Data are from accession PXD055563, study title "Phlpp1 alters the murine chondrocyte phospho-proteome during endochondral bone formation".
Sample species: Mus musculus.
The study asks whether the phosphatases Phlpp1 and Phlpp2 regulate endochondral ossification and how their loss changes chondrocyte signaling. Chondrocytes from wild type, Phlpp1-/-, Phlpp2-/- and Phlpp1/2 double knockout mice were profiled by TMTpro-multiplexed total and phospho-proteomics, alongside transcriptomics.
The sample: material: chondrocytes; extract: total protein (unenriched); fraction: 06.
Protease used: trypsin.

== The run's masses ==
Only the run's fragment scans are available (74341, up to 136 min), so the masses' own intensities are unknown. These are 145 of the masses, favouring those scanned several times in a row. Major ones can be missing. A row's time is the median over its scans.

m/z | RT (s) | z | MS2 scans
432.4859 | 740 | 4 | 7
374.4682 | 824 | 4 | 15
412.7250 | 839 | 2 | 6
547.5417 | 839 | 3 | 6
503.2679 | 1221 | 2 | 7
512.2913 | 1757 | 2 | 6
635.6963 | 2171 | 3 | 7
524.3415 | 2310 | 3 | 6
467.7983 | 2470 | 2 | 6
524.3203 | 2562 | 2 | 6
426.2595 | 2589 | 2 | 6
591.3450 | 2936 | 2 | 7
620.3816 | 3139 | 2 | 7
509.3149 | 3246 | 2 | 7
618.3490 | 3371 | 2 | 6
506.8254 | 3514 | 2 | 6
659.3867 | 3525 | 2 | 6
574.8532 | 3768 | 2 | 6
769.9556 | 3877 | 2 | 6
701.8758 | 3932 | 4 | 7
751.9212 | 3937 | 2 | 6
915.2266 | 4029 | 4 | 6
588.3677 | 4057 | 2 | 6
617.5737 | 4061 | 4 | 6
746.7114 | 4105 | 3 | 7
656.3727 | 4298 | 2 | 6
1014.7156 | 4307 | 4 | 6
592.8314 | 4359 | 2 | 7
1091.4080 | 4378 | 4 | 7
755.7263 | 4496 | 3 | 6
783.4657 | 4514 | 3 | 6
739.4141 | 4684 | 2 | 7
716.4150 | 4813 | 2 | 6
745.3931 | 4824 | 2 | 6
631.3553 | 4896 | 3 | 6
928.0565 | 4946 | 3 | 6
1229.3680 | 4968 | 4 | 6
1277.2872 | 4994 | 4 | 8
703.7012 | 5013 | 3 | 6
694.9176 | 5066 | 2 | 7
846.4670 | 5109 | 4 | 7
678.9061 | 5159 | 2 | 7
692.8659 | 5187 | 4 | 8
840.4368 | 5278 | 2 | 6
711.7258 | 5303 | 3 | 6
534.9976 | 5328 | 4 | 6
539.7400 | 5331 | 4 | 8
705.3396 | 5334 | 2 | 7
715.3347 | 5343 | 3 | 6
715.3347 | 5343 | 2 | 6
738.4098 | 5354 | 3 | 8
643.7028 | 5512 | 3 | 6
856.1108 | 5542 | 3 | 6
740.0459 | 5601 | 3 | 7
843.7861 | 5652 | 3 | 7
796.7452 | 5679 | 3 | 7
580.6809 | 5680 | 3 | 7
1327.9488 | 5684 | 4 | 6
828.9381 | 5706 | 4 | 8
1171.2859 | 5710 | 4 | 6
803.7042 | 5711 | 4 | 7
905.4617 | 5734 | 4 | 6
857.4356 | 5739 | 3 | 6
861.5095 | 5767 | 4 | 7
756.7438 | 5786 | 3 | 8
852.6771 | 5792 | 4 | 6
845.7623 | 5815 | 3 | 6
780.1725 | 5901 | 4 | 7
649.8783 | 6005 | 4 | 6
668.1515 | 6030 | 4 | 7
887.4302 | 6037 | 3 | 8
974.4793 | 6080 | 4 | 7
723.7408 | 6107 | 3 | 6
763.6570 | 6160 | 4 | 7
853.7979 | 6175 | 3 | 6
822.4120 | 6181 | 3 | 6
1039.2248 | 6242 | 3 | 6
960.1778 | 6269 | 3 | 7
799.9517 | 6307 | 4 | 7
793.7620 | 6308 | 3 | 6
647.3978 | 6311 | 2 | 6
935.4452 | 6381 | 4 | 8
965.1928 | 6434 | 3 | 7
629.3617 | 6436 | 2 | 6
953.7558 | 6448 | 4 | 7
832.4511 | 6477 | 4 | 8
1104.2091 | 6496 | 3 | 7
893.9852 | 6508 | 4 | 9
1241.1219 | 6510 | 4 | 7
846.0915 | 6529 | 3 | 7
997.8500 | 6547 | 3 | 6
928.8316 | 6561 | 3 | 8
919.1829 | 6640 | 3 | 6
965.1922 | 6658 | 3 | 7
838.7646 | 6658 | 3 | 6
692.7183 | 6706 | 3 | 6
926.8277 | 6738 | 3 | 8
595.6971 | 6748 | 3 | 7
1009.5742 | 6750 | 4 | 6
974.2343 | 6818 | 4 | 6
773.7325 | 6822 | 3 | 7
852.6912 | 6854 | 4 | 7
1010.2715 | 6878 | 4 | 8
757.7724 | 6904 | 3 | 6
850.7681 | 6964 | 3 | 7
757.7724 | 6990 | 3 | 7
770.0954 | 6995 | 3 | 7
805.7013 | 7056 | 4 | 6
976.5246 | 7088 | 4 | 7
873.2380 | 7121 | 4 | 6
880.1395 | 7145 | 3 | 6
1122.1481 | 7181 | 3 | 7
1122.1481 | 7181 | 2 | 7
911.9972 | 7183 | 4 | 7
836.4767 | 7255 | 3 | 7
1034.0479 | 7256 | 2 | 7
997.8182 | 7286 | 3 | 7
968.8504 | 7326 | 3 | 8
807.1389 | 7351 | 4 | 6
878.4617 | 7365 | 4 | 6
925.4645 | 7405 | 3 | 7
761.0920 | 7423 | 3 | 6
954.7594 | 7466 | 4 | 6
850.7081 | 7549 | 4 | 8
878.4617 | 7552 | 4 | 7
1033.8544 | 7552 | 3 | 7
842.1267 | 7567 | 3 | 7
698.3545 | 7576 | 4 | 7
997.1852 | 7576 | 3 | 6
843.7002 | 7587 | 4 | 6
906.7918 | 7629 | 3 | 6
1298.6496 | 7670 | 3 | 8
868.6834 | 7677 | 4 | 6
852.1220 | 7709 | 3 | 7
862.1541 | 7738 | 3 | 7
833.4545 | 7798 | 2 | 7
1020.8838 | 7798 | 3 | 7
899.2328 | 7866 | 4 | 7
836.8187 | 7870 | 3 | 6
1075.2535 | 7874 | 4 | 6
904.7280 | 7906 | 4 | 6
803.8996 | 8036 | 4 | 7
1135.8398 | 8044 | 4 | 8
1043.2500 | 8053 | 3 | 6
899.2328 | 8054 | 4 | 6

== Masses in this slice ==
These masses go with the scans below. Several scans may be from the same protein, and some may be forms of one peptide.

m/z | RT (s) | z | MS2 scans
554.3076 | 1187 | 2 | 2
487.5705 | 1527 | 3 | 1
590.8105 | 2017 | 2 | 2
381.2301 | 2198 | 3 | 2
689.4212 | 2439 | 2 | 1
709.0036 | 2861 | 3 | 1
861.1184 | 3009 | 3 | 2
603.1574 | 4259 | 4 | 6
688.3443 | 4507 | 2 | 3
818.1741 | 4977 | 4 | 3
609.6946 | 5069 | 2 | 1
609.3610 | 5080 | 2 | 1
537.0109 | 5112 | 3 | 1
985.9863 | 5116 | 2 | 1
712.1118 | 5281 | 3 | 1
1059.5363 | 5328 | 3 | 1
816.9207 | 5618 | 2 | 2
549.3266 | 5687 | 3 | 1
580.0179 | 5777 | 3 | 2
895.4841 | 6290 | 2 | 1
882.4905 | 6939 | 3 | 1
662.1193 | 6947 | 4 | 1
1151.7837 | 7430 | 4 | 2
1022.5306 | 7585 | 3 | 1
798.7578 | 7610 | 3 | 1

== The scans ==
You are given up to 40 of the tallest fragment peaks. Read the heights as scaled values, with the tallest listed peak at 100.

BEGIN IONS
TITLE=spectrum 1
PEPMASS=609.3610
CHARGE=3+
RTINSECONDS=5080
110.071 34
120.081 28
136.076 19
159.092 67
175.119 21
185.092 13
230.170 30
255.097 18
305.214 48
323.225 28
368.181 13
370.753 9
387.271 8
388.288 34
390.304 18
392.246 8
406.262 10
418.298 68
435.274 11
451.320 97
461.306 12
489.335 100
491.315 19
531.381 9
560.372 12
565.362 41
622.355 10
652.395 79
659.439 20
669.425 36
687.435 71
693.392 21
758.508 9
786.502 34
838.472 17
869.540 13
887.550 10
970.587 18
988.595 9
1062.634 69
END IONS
Candidate peptides:
- (tmtpro)-IAPTVTTWSNK(tmtpro) [99%]
Source protein: Protein transport protein Sec31A (Sec31a, S4R2A9)
Annotation: 451.320 = y1, 565.362 = y2, 652.395 = y3, 838.472 = y4, 418.298 = b1, 489.335 = b2, 687.435 = b4, 786.502 = b5, 887.550 = b6, 988.595 = b7, 669.425 = b4-H2O, 869.540 = b6-H2O, 970.587 = b7-H2O, 390.304 = a1, 659.439 = a4, 758.508 = a5, 159.092 = imm W, 305.214 = intact tag

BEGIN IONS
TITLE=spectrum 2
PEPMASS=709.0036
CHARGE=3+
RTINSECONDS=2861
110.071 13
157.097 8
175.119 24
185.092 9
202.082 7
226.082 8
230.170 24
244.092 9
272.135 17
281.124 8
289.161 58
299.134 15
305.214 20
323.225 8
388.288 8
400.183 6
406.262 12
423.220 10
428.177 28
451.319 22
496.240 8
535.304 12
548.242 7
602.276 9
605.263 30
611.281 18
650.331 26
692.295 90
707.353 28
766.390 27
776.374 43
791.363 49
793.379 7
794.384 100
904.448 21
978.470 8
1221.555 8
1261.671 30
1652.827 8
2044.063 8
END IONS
Candidate peptides:
- (tmtpro)-TEDGSPSNELVSGGSDNR [99%]
Source protein: Elongator complex protein 2 (Elp2, Q91WG4)
Annotation: 175.119 = y1, 289.161 = y2, 548.242 = y5, 605.263 = y6, 692.295 = y7, 791.363 = y8, 904.448 = y9, 406.262 = b1, 535.304 = b2, 650.331 = b3, 707.353 = b4, 794.384 = b5, 978.470 = b7, 1221.555 = b9, 272.135 = y2-NH3, 776.374 = b5-H2O, 766.390 = a5, 157.097 = int SP-CO, 185.092 = int SP, 202.082 = int SN, 226.082 = int NE-H2O, 244.092 = int NE, 281.124 = int PSN-H2O, 299.134 = int PSN, 428.177 = int PSNE, 305.214 = intact tag

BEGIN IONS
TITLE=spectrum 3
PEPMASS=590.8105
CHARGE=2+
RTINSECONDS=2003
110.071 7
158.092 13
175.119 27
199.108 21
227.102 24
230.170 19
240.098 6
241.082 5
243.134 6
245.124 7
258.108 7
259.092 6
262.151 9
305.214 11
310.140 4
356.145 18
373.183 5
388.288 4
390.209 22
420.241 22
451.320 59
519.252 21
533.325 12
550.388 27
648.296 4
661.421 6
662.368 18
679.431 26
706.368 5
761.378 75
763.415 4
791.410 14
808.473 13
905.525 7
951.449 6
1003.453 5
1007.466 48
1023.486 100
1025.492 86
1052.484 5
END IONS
Candidate peptides:
- (tmtpro)-DLEEQSR [99%]
Source protein: DCC-interacting protein 13-alpha (Appl1, Q8K3H0)
Annotation: 175.119 = y1, 262.151 = y2, 390.209 = y3, 519.252 = y4, 648.296 = y5, 761.378 = y6, 420.241 = b1, 533.325 = b2, 662.368 = b3, 791.410 = b4, 158.092 = y1-NH3, 245.124 = y2-NH3, 373.183 = y3-NH3, 763.415 = a4, 305.214 = intact tag

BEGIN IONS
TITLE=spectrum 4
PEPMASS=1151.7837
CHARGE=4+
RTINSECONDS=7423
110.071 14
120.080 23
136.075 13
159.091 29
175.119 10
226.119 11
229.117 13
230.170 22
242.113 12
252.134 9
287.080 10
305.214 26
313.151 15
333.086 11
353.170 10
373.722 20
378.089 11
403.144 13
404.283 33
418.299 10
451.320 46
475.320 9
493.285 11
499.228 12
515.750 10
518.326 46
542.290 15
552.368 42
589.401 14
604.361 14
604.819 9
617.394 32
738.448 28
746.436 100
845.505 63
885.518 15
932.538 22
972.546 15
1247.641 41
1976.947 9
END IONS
Candidate peptides:
- (tmtpro)-VNVEVSAEDLLTC(cam)C(cam)GIQC(cam)GDGC(cam)N(deam)GGYPSGAWSFWTK(tmtpro) [85%]
Source protein: Cathepsin B (Ctsb, P10605)
Annotation: 451.320 = y1, 552.368 = y2, 738.448 = y3, 885.518 = y4, 972.546 = y5, 404.283 = b1, 518.326 = b2, 617.394 = b3, 746.436 = b4, 845.505 = b5, 932.538 = b6, 1247.641 = b9, 589.401 = a3, 229.117 = int VE, 242.113 = int PSG, 313.151 = int PSGA, 333.086 = int C(cam)GD, 378.089 = int C(cam)C(cam)G, 403.144 = int SAED, 499.228 = int PSGAW, 120.080 = imm F, 136.075 = imm Y, 159.091 = imm W, 305.214 = intact tag

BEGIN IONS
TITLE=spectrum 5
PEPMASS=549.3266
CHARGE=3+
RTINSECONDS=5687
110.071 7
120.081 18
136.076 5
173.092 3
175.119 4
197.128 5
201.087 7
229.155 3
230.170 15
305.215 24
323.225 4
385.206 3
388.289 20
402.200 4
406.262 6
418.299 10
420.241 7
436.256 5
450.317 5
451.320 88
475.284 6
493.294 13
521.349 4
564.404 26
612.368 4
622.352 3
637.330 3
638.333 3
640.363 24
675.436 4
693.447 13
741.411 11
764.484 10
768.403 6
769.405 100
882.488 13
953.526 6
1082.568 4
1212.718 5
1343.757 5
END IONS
Candidate peptides:
- (tmtpro)-TSFEIAELK(tmtpro) [99%]
Source protein: YEATS domain-containing protein 4 (Yeats4, Q9CR11)
Annotation: 451.320 = y1, 564.404 = y2, 693.447 = y3, 764.484 = y4, 406.262 = b1, 493.294 = b2, 640.363 = b3, 769.405 = b4, 882.488 = b5, 953.526 = b6, 1082.568 = b7, 675.436 = y3-H2O, 475.284 = b2-H2O, 622.352 = b3-H2O, 612.368 = a3, 741.411 = a4, 173.092 = int AE-CO, 201.087 = int AE, 120.081 = imm F, 305.215 = intact tag

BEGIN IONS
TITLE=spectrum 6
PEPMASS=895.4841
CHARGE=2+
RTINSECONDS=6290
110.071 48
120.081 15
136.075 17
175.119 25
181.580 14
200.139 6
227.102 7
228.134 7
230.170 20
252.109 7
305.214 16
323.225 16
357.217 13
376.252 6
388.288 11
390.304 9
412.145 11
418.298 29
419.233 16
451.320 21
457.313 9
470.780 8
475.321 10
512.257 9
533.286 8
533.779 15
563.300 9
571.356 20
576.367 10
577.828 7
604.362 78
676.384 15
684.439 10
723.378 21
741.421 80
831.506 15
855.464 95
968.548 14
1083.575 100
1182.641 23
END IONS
Candidate peptides: unassigned

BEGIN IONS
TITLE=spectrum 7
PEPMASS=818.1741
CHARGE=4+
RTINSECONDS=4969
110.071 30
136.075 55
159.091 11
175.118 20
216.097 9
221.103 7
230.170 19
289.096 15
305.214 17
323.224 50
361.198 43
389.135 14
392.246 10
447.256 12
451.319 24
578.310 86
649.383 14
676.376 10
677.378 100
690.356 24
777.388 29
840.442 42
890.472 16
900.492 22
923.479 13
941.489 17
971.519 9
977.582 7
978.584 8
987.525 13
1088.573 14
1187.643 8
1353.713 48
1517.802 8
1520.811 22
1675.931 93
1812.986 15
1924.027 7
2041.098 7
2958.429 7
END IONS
Candidate peptides:
- (tmtpro)-SGEVYTC(cam)QVEHPSLTDPVTVEWK(tmtpro) [90%]
Source protein: H-2 class II histocompatibility antigen, I-A beta chain (H2-Eb1, P18468) (or a close relative)
Annotation: 451.319 = y1, 1675.931 = y12, 1812.986 = y13, 971.519 = y14++, 2041.098 = y15, 392.246 = b1, 578.310 = b3, 677.378 = b4, 840.442 = b5, 941.489 = b6, 1924.027 = y14-H2O, 923.479 = b6-H2O, 649.383 = a4, 289.096 = int C(cam)Q, 110.071 = imm H, 136.075 = imm Y, 159.091 = imm W, 305.214 = intact tag

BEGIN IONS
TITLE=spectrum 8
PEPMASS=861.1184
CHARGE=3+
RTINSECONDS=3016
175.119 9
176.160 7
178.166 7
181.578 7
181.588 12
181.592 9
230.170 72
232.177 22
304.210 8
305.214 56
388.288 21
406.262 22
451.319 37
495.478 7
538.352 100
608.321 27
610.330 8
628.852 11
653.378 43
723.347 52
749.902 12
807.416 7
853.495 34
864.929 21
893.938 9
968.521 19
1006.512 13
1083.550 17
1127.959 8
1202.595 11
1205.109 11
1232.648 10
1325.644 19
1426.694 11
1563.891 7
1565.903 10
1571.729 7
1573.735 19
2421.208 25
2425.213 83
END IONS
Candidate peptides:
- (tmtpro)-TSDDK(tmtpro)TNQDDSLDSK(tmtpro) [99%]
Source protein: Protein sel-1 homolog 1 (Sel1l, Q9Z2G6)
Annotation: 451.319 = y1, 538.352 = y2, 653.378 = y3, 853.495 = y5, 968.521 = y6, 1083.550 = y7, 1325.644 = y9, 1426.694 = y10, 406.262 = b1, 608.321 = b3, 723.347 = b4, 628.852 = b6++, 749.902 = b8++, 807.416 = b9++, 864.929 = b10++, 305.214 = intact tag

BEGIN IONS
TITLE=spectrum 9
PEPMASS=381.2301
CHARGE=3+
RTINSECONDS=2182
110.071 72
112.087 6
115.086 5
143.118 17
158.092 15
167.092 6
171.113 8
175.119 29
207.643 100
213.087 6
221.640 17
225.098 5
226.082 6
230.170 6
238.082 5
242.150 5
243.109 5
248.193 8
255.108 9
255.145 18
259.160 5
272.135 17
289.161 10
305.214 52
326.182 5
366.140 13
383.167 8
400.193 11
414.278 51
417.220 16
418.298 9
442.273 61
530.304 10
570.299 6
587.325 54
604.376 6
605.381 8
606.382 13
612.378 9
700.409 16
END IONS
Candidate peptides:
- (tmtpro)-HLGLQNR [99%]
Source protein: Mesoderm-specific transcript protein (Mest, Q07646)
Annotation: 175.119 = y1, 289.161 = y2, 417.220 = y3, 530.304 = y4, 587.325 = y5, 700.409 = y6, 442.273 = b1, 221.640 = b1++, 612.378 = b3, 158.092 = y1-NH3, 272.135 = y2-NH3, 400.193 = y3-NH3, 570.299 = y5-NH3, 414.278 = a1, 143.118 = int LG-CO, 171.113 = int LG, 242.150 = int LQ, 243.109 = int QN, 110.071 = imm H, 112.087 = imm R-NH3, 305.214 = intact tag

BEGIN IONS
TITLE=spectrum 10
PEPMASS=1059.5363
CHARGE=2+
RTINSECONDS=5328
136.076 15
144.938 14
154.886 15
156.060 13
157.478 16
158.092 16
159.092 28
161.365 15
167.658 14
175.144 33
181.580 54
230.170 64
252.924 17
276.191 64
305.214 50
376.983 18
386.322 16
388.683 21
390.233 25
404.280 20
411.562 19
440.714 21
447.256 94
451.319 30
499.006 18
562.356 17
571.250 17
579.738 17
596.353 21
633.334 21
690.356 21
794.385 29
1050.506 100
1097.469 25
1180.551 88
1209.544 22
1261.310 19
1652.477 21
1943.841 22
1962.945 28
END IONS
Candidate peptides: none found

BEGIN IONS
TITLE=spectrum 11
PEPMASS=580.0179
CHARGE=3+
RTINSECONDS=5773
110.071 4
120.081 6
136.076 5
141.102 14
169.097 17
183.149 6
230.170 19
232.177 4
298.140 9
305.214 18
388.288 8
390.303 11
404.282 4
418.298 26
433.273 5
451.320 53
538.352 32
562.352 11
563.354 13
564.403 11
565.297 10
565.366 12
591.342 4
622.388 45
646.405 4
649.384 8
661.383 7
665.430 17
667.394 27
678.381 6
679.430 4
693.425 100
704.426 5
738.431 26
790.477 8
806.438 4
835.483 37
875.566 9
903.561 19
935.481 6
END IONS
Candidate peptides:
- (tmtpro)-IFGAPLPAESK(tmtpro) [99%]
Source protein: Activator of basal transcription 1 (Abt1, Q9QYL7)
Annotation: 451.320 = y1, 538.352 = y2, 667.394 = y3, 738.431 = y4, 835.483 = y5, 418.298 = b1, 565.366 = b2, 622.388 = b3, 693.425 = b4, 790.477 = b5, 903.561 = b6, 649.384 = y3-H2O, 390.303 = a1, 665.430 = a4, 875.566 = a6, 141.102 = int AP-CO, 169.097 = int AP, 298.140 = int PAE, 120.081 = imm F, 305.214 = intact tag

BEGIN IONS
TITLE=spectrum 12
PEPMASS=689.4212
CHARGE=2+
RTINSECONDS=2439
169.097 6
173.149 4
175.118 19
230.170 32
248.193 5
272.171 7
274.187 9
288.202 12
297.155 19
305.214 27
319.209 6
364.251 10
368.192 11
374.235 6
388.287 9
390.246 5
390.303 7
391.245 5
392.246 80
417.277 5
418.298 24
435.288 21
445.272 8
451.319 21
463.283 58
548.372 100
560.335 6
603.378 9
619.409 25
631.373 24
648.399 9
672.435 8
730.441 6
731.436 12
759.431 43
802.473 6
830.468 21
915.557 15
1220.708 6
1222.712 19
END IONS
Candidate peptides:
- (tmtpro)-SAPAQAPK(tmtpro) [99%]
Source protein: Large ribosomal subunit protein eL29 (Rpl29, P47915)
Annotation: 451.319 = y1, 548.372 = y2, 619.409 = y3, 374.235 = y4++, 915.557 = y6, 392.246 = b1, 463.283 = b2, 560.335 = b3, 631.373 = b4, 759.431 = b5, 830.468 = b6, 730.441 = y4-NH3, 445.272 = b2-H2O, 364.251 = a1, 435.288 = a2, 603.378 = a4, 731.436 = a5, 802.473 = a6, 169.097 = int AP, 297.155 = int PAQ, 368.192 = int APAQ, 305.214 = intact tag

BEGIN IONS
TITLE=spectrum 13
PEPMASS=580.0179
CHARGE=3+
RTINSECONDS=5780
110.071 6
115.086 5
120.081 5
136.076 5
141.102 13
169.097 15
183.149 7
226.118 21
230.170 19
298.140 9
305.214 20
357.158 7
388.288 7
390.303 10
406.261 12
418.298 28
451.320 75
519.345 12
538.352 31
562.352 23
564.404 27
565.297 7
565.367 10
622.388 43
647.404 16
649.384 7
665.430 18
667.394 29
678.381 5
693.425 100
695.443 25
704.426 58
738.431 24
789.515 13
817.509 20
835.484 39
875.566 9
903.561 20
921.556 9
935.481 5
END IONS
The same precursor as scan 11 and at about the same time. Shared peaks include scan 11's b3, b4, b6, y1, y2, y3, y4 and y5.
Candidate peptides:
- (tmtpro)-IFGAPLPAESK(tmtpro) [99%]
Source protein: Activator of basal transcription 1 (Abt1, Q9QYL7)
Annotation: 451.320 = y1, 538.352 = y2, 667.394 = y3, 738.431 = y4, 835.484 = y5, 418.298 = b1, 565.367 = b2, 622.388 = b3, 693.425 = b4, 903.561 = b6, 649.384 = y3-H2O, 390.303 = a1, 665.430 = a4, 875.566 = a6, 141.102 = int AP-CO, 169.097 = int AP, 226.118 = int GAP, 298.140 = int PAE, 120.081 = imm F, 305.214 = intact tag

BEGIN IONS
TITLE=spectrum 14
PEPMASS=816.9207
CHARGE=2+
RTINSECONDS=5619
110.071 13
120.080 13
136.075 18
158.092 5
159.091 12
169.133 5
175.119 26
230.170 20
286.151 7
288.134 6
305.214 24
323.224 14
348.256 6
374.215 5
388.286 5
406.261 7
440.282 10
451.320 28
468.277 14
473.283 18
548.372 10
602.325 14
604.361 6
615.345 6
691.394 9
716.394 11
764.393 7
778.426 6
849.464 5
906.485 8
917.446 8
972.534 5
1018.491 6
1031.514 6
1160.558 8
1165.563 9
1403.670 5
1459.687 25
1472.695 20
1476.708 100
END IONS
Candidate peptides:
- (tmtpro)-YFTWEEVAQR [99%]
Source protein: Acyl-CoA (8-3)-desaturase (Fads1, Q920L1)
Annotation: 175.119 = y1, 374.215 = y3, 473.283 = y4, 602.325 = y5, 917.446 = y7, 1018.491 = y8, 1165.563 = y9, 468.277 = b1, 615.345 = b2, 716.394 = b3, 1031.514 = b5, 1160.558 = b6, 158.092 = y1-NH3, 286.151 = y2-NH3, 440.282 = a1, 120.080 = imm F, 136.075 = imm Y, 159.091 = imm W, 305.214 = intact tag

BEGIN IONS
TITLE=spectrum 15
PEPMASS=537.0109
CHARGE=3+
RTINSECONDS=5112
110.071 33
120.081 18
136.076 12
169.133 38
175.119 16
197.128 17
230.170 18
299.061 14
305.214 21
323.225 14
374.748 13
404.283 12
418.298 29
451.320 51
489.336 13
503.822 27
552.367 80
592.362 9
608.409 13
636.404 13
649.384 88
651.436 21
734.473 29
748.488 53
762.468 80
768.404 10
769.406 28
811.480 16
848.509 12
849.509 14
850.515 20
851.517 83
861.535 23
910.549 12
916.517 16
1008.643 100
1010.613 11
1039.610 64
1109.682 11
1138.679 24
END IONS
Candidate peptides:
- (tmtpro)-LSSGIVPVTK(tmtpro) [99%]
Source protein: Phostensin (Ppp1r18, Q8BQ30)
Annotation: 451.320 = y1, 552.367 = y2, 651.436 = y3, 748.488 = y4, 374.748 = y4++, 418.298 = b1, 592.362 = b3, 649.384 = b4, 762.468 = b5, 861.535 = b6, 734.473 = a5, 305.214 = intact tag

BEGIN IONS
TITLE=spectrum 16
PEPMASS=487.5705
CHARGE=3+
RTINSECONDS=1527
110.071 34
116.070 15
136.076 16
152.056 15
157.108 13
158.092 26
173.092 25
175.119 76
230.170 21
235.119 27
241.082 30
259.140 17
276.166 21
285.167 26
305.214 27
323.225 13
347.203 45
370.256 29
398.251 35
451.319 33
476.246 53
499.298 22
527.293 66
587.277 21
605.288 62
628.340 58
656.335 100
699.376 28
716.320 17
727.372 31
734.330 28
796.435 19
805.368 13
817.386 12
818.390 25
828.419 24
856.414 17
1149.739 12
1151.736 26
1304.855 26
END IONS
Candidate peptides:
- (ac)-AATAAEVAASGSGEAR [60%]
Source protein: Hypoxia-inducible factor 1-alpha inhibitor (Hif1an, Q8BLR9), if the peptide is right
Annotation: 175.119 = y1, 734.330 = y8, 805.368 = y9, 656.335 = b7, 727.372 = b8, 157.108 = y1-H2O, 158.092 = y1-NH3, 716.320 = y8-H2O

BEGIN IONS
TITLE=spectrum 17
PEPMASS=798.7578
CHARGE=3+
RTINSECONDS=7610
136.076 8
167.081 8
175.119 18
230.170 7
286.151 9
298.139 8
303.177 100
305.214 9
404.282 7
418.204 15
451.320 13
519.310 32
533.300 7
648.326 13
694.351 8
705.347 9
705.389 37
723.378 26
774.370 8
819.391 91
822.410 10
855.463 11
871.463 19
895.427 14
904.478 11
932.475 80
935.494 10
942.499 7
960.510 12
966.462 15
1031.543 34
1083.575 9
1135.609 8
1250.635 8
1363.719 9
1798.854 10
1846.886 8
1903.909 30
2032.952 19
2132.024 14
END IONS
Candidate peptides:
- (tmtpro)-NNDGNLVIDSLLQYIN(deam)QR [99%]
Source protein: Mesoderm-specific transcript protein (Mest, Q07646)
Annotation: 175.119 = y1, 303.177 = y2, 418.204 = y3, 694.351 = y5, 822.410 = y6, 935.494 = y7, 1135.609 = y9, 1250.635 = y10, 1363.719 = y11, 533.300 = b2, 648.326 = b3, 705.347 = b4, 819.391 = b5, 932.475 = b6, 1031.543 = b7, 286.151 = y2-NH3, 723.378 = y12-NH3++, 904.478 = a6, 136.076 = imm Y, 305.214 = intact tag

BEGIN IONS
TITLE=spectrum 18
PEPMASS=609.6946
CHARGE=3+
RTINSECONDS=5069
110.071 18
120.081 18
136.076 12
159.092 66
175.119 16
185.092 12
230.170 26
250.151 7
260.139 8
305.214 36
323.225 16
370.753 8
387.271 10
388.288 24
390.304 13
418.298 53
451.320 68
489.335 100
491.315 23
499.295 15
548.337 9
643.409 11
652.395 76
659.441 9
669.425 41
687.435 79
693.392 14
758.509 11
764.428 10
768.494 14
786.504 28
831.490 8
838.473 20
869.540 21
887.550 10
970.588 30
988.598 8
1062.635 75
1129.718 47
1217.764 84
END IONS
Candidate peptides:
- (tmtpro)-IAPTVTTWSNK(tmtpro) at M+1 [99%]
Source protein: Protein transport protein Sec31A (Sec31a, S4R2A9)
Annotation: 451.320 = y1, 652.395 = y3, 838.473 = y4, 418.298 = b1, 489.335 = b2, 687.435 = b4, 786.504 = b5, 887.550 = b6, 988.598 = b7, 548.337 = y2-NH3, 669.425 = b4-H2O, 768.494 = b5-H2O, 869.540 = b6-H2O, 970.588 = b7-H2O, 390.304 = a1, 659.441 = a4, 758.509 = a5, 159.092 = imm W, 305.214 = intact tag

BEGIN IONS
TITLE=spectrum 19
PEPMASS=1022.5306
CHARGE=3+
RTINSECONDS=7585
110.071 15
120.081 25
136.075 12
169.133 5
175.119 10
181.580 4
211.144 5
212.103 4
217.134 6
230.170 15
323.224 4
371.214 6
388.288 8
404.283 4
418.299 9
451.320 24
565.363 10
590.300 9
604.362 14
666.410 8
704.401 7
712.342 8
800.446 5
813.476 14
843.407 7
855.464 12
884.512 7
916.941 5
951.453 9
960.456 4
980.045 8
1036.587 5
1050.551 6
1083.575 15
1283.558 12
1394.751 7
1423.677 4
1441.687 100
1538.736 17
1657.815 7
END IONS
Candidate peptides:
- (tmtpro)-RQDATSSEFDPFFSLFAFTNK(tmtpro) at M+2 [99%]
Source protein: Elongator complex protein 2 (Elp2, Q91WG4)
Annotation: 451.320 = y1, 565.363 = y2, 666.410 = y3, 813.476 = y4, 884.512 = y5, 704.401 = b3, 1050.551 = b7, 590.300 = b8++, 1441.687 = b10, 1538.736 = b11, 843.407 = b12++, 916.941 = b13++, 960.456 = b14++, 1423.677 = b10-H2O, 712.342 = b10-H2O++, 951.453 = b14-H2O++, 120.081 = imm F

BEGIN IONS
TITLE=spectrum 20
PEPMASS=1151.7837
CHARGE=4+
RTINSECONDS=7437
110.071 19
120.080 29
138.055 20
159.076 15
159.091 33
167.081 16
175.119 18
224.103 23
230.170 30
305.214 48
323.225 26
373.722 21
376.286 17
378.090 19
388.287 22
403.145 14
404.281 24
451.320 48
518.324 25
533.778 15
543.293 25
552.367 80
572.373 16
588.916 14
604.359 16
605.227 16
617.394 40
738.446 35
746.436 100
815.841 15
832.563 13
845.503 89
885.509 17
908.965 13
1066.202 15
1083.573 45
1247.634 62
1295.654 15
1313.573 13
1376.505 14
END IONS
The same precursor as scan 4 and at about the same time. The peaks in common include scan 4's b3, b4, b5, b9, y1, y2, y3 and y4.
Candidate peptides:
- (tmtpro)-VNVEVSAEDLLTC(cam)C(cam)GIQC(cam)GDGC(cam)N(deam)GGYPSGAWSFWTK(tmtpro) [85%]
Source protein: Cathepsin B (Ctsb, P10605)
Annotation: 451.320 = y1, 552.367 = y2, 738.446 = y3, 885.509 = y4, 404.281 = b1, 518.324 = b2, 617.394 = b3, 746.436 = b4, 845.503 = b5, 1247.634 = b9, 376.286 = a1, 159.076 = int SA, 378.090 = int C(cam)C(cam)G, 403.145 = int SAED, 120.080 = imm F, 159.091 = imm W, 305.214 = intact tag

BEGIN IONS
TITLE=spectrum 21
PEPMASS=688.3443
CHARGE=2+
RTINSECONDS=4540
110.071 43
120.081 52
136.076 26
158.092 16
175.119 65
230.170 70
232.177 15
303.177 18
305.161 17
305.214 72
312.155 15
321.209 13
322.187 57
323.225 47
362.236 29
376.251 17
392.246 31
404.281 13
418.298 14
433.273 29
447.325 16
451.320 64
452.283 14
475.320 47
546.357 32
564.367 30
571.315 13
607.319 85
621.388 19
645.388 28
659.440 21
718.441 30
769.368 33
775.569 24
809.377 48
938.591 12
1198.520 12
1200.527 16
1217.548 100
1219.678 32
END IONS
Candidate peptides:
- (tmtpro)-FDSDVGEFR [99%]
Source protein: H-2 class II histocompatibility antigen, I-A beta chain (H2-Eb1, P18468) (or a close relative)
Annotation: 175.119 = y1, 322.187 = y2, 607.319 = y5, 809.377 = y7, 452.283 = b1, 769.368 = b4, 158.092 = y1-NH3, 305.161 = y2-NH3, 120.081 = imm F, 305.214 = intact tag

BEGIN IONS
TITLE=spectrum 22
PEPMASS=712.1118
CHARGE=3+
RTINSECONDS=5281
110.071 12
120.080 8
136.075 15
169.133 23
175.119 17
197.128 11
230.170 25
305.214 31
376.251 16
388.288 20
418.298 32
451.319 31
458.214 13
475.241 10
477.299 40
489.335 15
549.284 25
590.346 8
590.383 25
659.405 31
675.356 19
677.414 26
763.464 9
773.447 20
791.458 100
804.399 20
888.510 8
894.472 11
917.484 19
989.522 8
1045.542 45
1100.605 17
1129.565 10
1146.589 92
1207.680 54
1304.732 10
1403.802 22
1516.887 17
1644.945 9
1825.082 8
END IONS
Candidate peptides:
- (tmtpro)-LAIK(tmtpro)PFYQNK(tmtpro) [90%]
Source protein: MKIAA3013 protein (Scaf11, Q6ZPE9)
Annotation: 451.319 = y1, 1100.605 = y6, 418.298 = b1, 489.335 = b2, 120.080 = imm F, 136.075 = imm Y, 305.214 = intact tag
Another precursor seems to contribute: (tmtpro)-ATISNPVTGALETVHYR, 3+, precursor 711.73. Ions: 175.119 = y1, 475.241 = y3, 477.299 = b2, 590.383 = b3, 675.356 = y5, 677.414 = b4, 791.458 = b5, 804.399 = y6, 888.510 = b6, 917.484 = y7, 1045.542 = y9, 1146.589 = y10

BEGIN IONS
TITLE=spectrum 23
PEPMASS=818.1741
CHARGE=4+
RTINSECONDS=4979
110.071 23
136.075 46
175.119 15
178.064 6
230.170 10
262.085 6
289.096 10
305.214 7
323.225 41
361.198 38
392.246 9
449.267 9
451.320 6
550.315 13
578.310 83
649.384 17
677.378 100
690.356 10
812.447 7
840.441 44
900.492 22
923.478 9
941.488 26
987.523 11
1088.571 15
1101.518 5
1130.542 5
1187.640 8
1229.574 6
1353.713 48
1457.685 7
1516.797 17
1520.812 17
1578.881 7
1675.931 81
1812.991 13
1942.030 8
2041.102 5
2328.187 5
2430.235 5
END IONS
The same precursor as scan 7 and at about the same time. Recurring here: scan 7's b3, b4, b5, b6, y1, y12, y13 and y15.
Candidate peptides:
- (tmtpro)-SGEVYTC(cam)QVEHPSLTDPVTVEWK(tmtpro) [99%]
Source protein: H-2 class II histocompatibility antigen, I-A beta chain (H2-Eb1, P18468) (or a close relative)
Annotation: 451.320 = y1, 1578.881 = y11, 1675.931 = y12, 1812.991 = y13, 1942.030 = y14, 2041.102 = y15, 2430.235 = y18, 392.246 = b1, 449.267 = b2, 578.310 = b3, 677.378 = b4, 840.441 = b5, 941.488 = b6, 1101.518 = b7, 1229.574 = b8, 1457.685 = b10, 923.478 = b6-H2O, 550.315 = a3, 649.384 = a4, 812.447 = a5, 262.085 = int TC(cam), 289.096 = int C(cam)Q, 110.071 = imm H, 136.075 = imm Y, 305.214 = intact tag

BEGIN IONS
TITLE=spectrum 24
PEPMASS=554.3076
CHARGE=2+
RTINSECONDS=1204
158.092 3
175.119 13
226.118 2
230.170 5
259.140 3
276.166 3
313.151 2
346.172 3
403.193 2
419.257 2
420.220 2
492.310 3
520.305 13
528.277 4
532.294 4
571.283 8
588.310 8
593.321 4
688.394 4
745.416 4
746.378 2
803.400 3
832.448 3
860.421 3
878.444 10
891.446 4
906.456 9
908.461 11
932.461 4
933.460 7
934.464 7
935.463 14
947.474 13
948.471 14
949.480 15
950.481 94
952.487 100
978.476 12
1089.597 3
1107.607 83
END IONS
Candidate peptides:
- (tmtpro)-GGTPAGSTR [99%]
Source protein: Dihydropyrimidinase-related protein 3 (Dpysl3, Q62188)
Annotation: 175.119 = y1, 276.166 = y2, 420.220 = y4, 588.310 = y6, 746.378 = y8, 419.257 = b2, 520.305 = b3, 688.394 = b5, 745.416 = b6, 832.448 = b7, 158.092 = y1-NH3, 259.140 = y2-NH3, 346.172 = y3-NH3, 403.193 = y4-NH3, 571.283 = y6-NH3, 492.310 = a3, 1107.607 = p

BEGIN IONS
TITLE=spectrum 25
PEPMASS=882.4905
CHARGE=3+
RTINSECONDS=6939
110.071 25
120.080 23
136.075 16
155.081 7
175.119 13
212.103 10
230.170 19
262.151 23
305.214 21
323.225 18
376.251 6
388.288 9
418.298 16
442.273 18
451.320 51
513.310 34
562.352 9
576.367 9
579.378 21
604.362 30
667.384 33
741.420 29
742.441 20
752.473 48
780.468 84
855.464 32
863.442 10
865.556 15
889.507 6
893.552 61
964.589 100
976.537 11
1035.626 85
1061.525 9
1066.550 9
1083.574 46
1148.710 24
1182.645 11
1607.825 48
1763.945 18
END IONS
Candidate peptides:
- (tmtpro)-HAPGLIAALAYDTASFYQK(tmtpro) [99%]
Source protein: BRO1 domain-containing protein BROX (Brox, Q8K2Q7)
Annotation: 451.320 = y1, 579.378 = y2, 742.441 = y3, 889.507 = y4, 976.537 = y5, 442.273 = b1, 513.310 = b2, 667.384 = b4, 780.468 = b5, 893.552 = b6, 964.589 = b7, 1035.626 = b8, 1148.710 = b9, 562.352 = y2-NH3, 752.473 = a5, 865.556 = a6, 155.081 = int PG, 110.071 = imm H, 120.080 = imm F, 136.075 = imm Y, 305.214 = intact tag

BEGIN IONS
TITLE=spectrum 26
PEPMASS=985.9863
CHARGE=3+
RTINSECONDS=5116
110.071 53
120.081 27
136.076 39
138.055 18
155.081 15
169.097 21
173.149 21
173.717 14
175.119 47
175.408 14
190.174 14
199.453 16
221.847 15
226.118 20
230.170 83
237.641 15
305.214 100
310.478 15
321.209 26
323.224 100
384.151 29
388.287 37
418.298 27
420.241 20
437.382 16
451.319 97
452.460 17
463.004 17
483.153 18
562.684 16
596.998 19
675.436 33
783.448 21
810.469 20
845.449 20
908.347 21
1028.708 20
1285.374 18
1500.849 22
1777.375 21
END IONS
Candidate peptides: unassigned

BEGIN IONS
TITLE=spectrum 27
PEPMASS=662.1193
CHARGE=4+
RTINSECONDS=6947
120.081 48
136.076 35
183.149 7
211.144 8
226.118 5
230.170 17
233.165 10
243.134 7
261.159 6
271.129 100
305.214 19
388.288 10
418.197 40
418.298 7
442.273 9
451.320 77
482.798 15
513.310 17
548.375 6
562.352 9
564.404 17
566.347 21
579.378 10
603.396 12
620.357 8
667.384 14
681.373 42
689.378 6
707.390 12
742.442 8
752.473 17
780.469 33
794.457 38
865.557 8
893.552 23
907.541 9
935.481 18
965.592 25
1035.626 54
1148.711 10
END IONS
Same neutral mass as scan 25, in a different charge state and at about the same time. The peaks in common include scan 25's b4, b5, b6, b8, b9, y1, y2 and y3.
Candidate peptides:
- (tmtpro)-HAPGLIAALAYDTASFYQK(tmtpro) [99%]
Source protein: BRO1 domain-containing protein BROX (Brox, Q8K2Q7)
Annotation: 451.320 = y1, 579.378 = y2, 742.442 = y3, 442.273 = b1, 513.310 = b2, 667.384 = b4, 780.469 = b5, 893.552 = b6, 482.798 = b7++, 1035.626 = b8, 1148.711 = b9, 562.352 = y2-NH3, 752.473 = a5, 865.557 = a6, 226.118 = int APG, 120.081 = imm F, 136.076 = imm Y, 305.214 = intact tag

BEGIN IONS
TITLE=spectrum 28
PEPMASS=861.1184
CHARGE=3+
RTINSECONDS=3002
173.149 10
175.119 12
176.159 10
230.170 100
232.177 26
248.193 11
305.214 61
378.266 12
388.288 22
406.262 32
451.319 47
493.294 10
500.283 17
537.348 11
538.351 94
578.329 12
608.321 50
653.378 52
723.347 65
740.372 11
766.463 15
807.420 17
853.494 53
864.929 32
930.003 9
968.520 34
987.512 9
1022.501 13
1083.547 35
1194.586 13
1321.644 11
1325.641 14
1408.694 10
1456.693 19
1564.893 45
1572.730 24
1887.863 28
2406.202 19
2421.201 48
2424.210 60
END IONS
The same precursor as scan 8 and at about the same time. The peaks in common include that scan's b10++, y1, y2, y3, y5, y6, y7 and y9.
Candidate peptides:
- (tmtpro)-TSDDK(tmtpro)TNQDDSLDSK(tmtpro) [99%]
Source protein: Protein sel-1 homolog 1 (Sel1l, Q9Z2G6)
Annotation: 451.319 = y1, 538.351 = y2, 653.378 = y3, 766.463 = y4, 853.494 = y5, 968.520 = y6, 1083.547 = y7, 1325.641 = y9, 930.003 = y11++, 987.512 = y12++, 406.262 = b1, 493.294 = b2, 608.321 = b3, 723.347 = b4, 578.329 = b5++, 807.420 = b9++, 864.929 = b10++, 1022.501 = b13++, 1194.586 = y8-NH3, 1408.694 = y10-H2O, 378.266 = a1, 305.214 = intact tag

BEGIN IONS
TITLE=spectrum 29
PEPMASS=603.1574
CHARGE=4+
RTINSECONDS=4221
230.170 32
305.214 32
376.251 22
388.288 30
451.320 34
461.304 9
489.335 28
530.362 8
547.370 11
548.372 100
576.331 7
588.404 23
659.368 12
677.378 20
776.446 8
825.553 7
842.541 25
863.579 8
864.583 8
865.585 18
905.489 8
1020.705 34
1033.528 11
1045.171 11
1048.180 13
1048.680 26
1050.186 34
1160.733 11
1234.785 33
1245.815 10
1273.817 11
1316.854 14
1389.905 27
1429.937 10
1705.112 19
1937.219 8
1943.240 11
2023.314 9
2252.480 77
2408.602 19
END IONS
Candidate peptides:
- (tmtpro)-ALVK(tmtpro)PQAIK(tmtpro)PK(tmtpro) [99%]
Source protein: Large ribosomal subunit protein eL29 (Rpl29, P47915)
Annotation: 451.320 = y1, 548.372 = y2, 1389.905 = y7, 376.251 = b1, 489.335 = b2, 588.404 = b3, 1020.705 = b4, 1245.815 = b6, 1316.854 = b7, 1429.937 = b8, 530.362 = y2-H2O, 842.541 = int PQAIK(tmtpro), 305.214 = intact tag
Another precursor seems to contribute: (tmtpro)-EAATVEELNPK(tmtpro), 3+, precursor 603.68. Ions: 576.331 = b3, 677.378 = b4, 776.446 = b5, 905.489 = b6

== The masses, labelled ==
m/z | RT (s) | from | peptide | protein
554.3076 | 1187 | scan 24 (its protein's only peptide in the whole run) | (tmtpro)-GGTPAGSTR | Dpysl3 (rests on one peptide)
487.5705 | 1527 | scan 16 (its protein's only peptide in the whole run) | (ac)-AATAAEVAASGSGEAR (uncertain) | Hif1an, if the peptide is right (rests on one peptide)
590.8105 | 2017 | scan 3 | (tmtpro)-DLEEQSR | Appl1
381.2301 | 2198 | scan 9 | (tmtpro)-HLGLQNR | Mest
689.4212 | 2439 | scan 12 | (tmtpro)-SAPAQAPK(tmtpro) | Rpl29
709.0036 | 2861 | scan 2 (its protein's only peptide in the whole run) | (tmtpro)-TEDGSPSNELVSGGSDNR | Elp2 (rests on one peptide)
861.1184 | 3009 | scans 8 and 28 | (tmtpro)-TSDDK(tmtpro)TNQDDSLDSK(tmtpro) | Sel1l
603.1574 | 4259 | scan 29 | (tmtpro)-ALVK(tmtpro)PQAIK(tmtpro)PK(tmtpro) | Rpl29
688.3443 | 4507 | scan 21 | (tmtpro)-FDSDVGEFR | H2-Eb1 (or a close relative)
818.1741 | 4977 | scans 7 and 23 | (tmtpro)-SGEVYTC(cam)QVEHPSLTDPVTVEWK(tmtpro) | H2-Eb1 (or a close relative)
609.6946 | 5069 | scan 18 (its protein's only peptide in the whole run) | (tmtpro)-IAPTVTTWSNK(tmtpro) at M+1 | Sec31a (rests on one peptide)
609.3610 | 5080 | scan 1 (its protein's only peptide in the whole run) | (tmtpro)-IAPTVTTWSNK(tmtpro) | Sec31a (rests on one peptide)
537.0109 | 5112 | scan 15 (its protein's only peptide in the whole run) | (tmtpro)-LSSGIVPVTK(tmtpro) | Ppp1r18 (rests on one peptide)
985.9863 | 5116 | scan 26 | no label | -
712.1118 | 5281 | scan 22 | (tmtpro)-LAIK(tmtpro)PFYQNK(tmtpro) | Scaf11
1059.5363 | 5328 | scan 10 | no label | -
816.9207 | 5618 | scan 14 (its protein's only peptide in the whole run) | (tmtpro)-YFTWEEVAQR | Fads1 (rests on one peptide)
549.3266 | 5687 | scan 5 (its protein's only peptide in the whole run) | (tmtpro)-TSFEIAELK(tmtpro) | Yeats4 (rests on one peptide)
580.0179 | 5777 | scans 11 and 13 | (tmtpro)-IFGAPLPAESK(tmtpro) | Abt1
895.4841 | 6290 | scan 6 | no label | -
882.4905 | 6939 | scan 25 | (tmtpro)-HAPGLIAALAYDTASFYQK(tmtpro) | Brox
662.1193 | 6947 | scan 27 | (tmtpro)-HAPGLIAALAYDTASFYQK(tmtpro) | Brox
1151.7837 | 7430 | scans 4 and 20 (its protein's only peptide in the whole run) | (tmtpro)-VNVEVSAEDLLTC(cam)C(cam)GIQC(cam)GDGC(cam)N(deam)GGYPSGAWSFWTK(tmtpro) | Ctsb (rests on one peptide)
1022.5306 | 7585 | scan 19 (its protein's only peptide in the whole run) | (tmtpro)-RQDATSSEFDPFFSLFAFTNK(tmtpro) at M+2 | Elp2 (rests on one peptide)
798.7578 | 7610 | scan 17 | (tmtpro)-NNDGNLVIDSLLQYIN(deam)QR | Mest

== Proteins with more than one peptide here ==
- Scans 2 and 19: 2 peptides of Elongator complex protein 2 (Elp2, Q91WG4). These scans cover residues 69-86 and 643-663 of its 831 residues.
- Scans 7, 21 and 23: 2 peptides of H-2 class II histocompatibility antigen, I-A beta chain (H2-Eb1, P18468). These scans cover residues 67-75 and 194-216 of its 264 residues. Each could also come from a close relative.
- Scans 9 and 17: 2 peptides of Mesoderm-specific transcript protein (Mest, Q07646). These scans cover residues 133-139 and 241-258 of its 335 residues.
- Scans 12 and 29: 2 peptides of Large ribosomal subunit protein eL29 (Rpl29, P47915). These scans cover residues 74-84 and 138-145 of its 160 residues.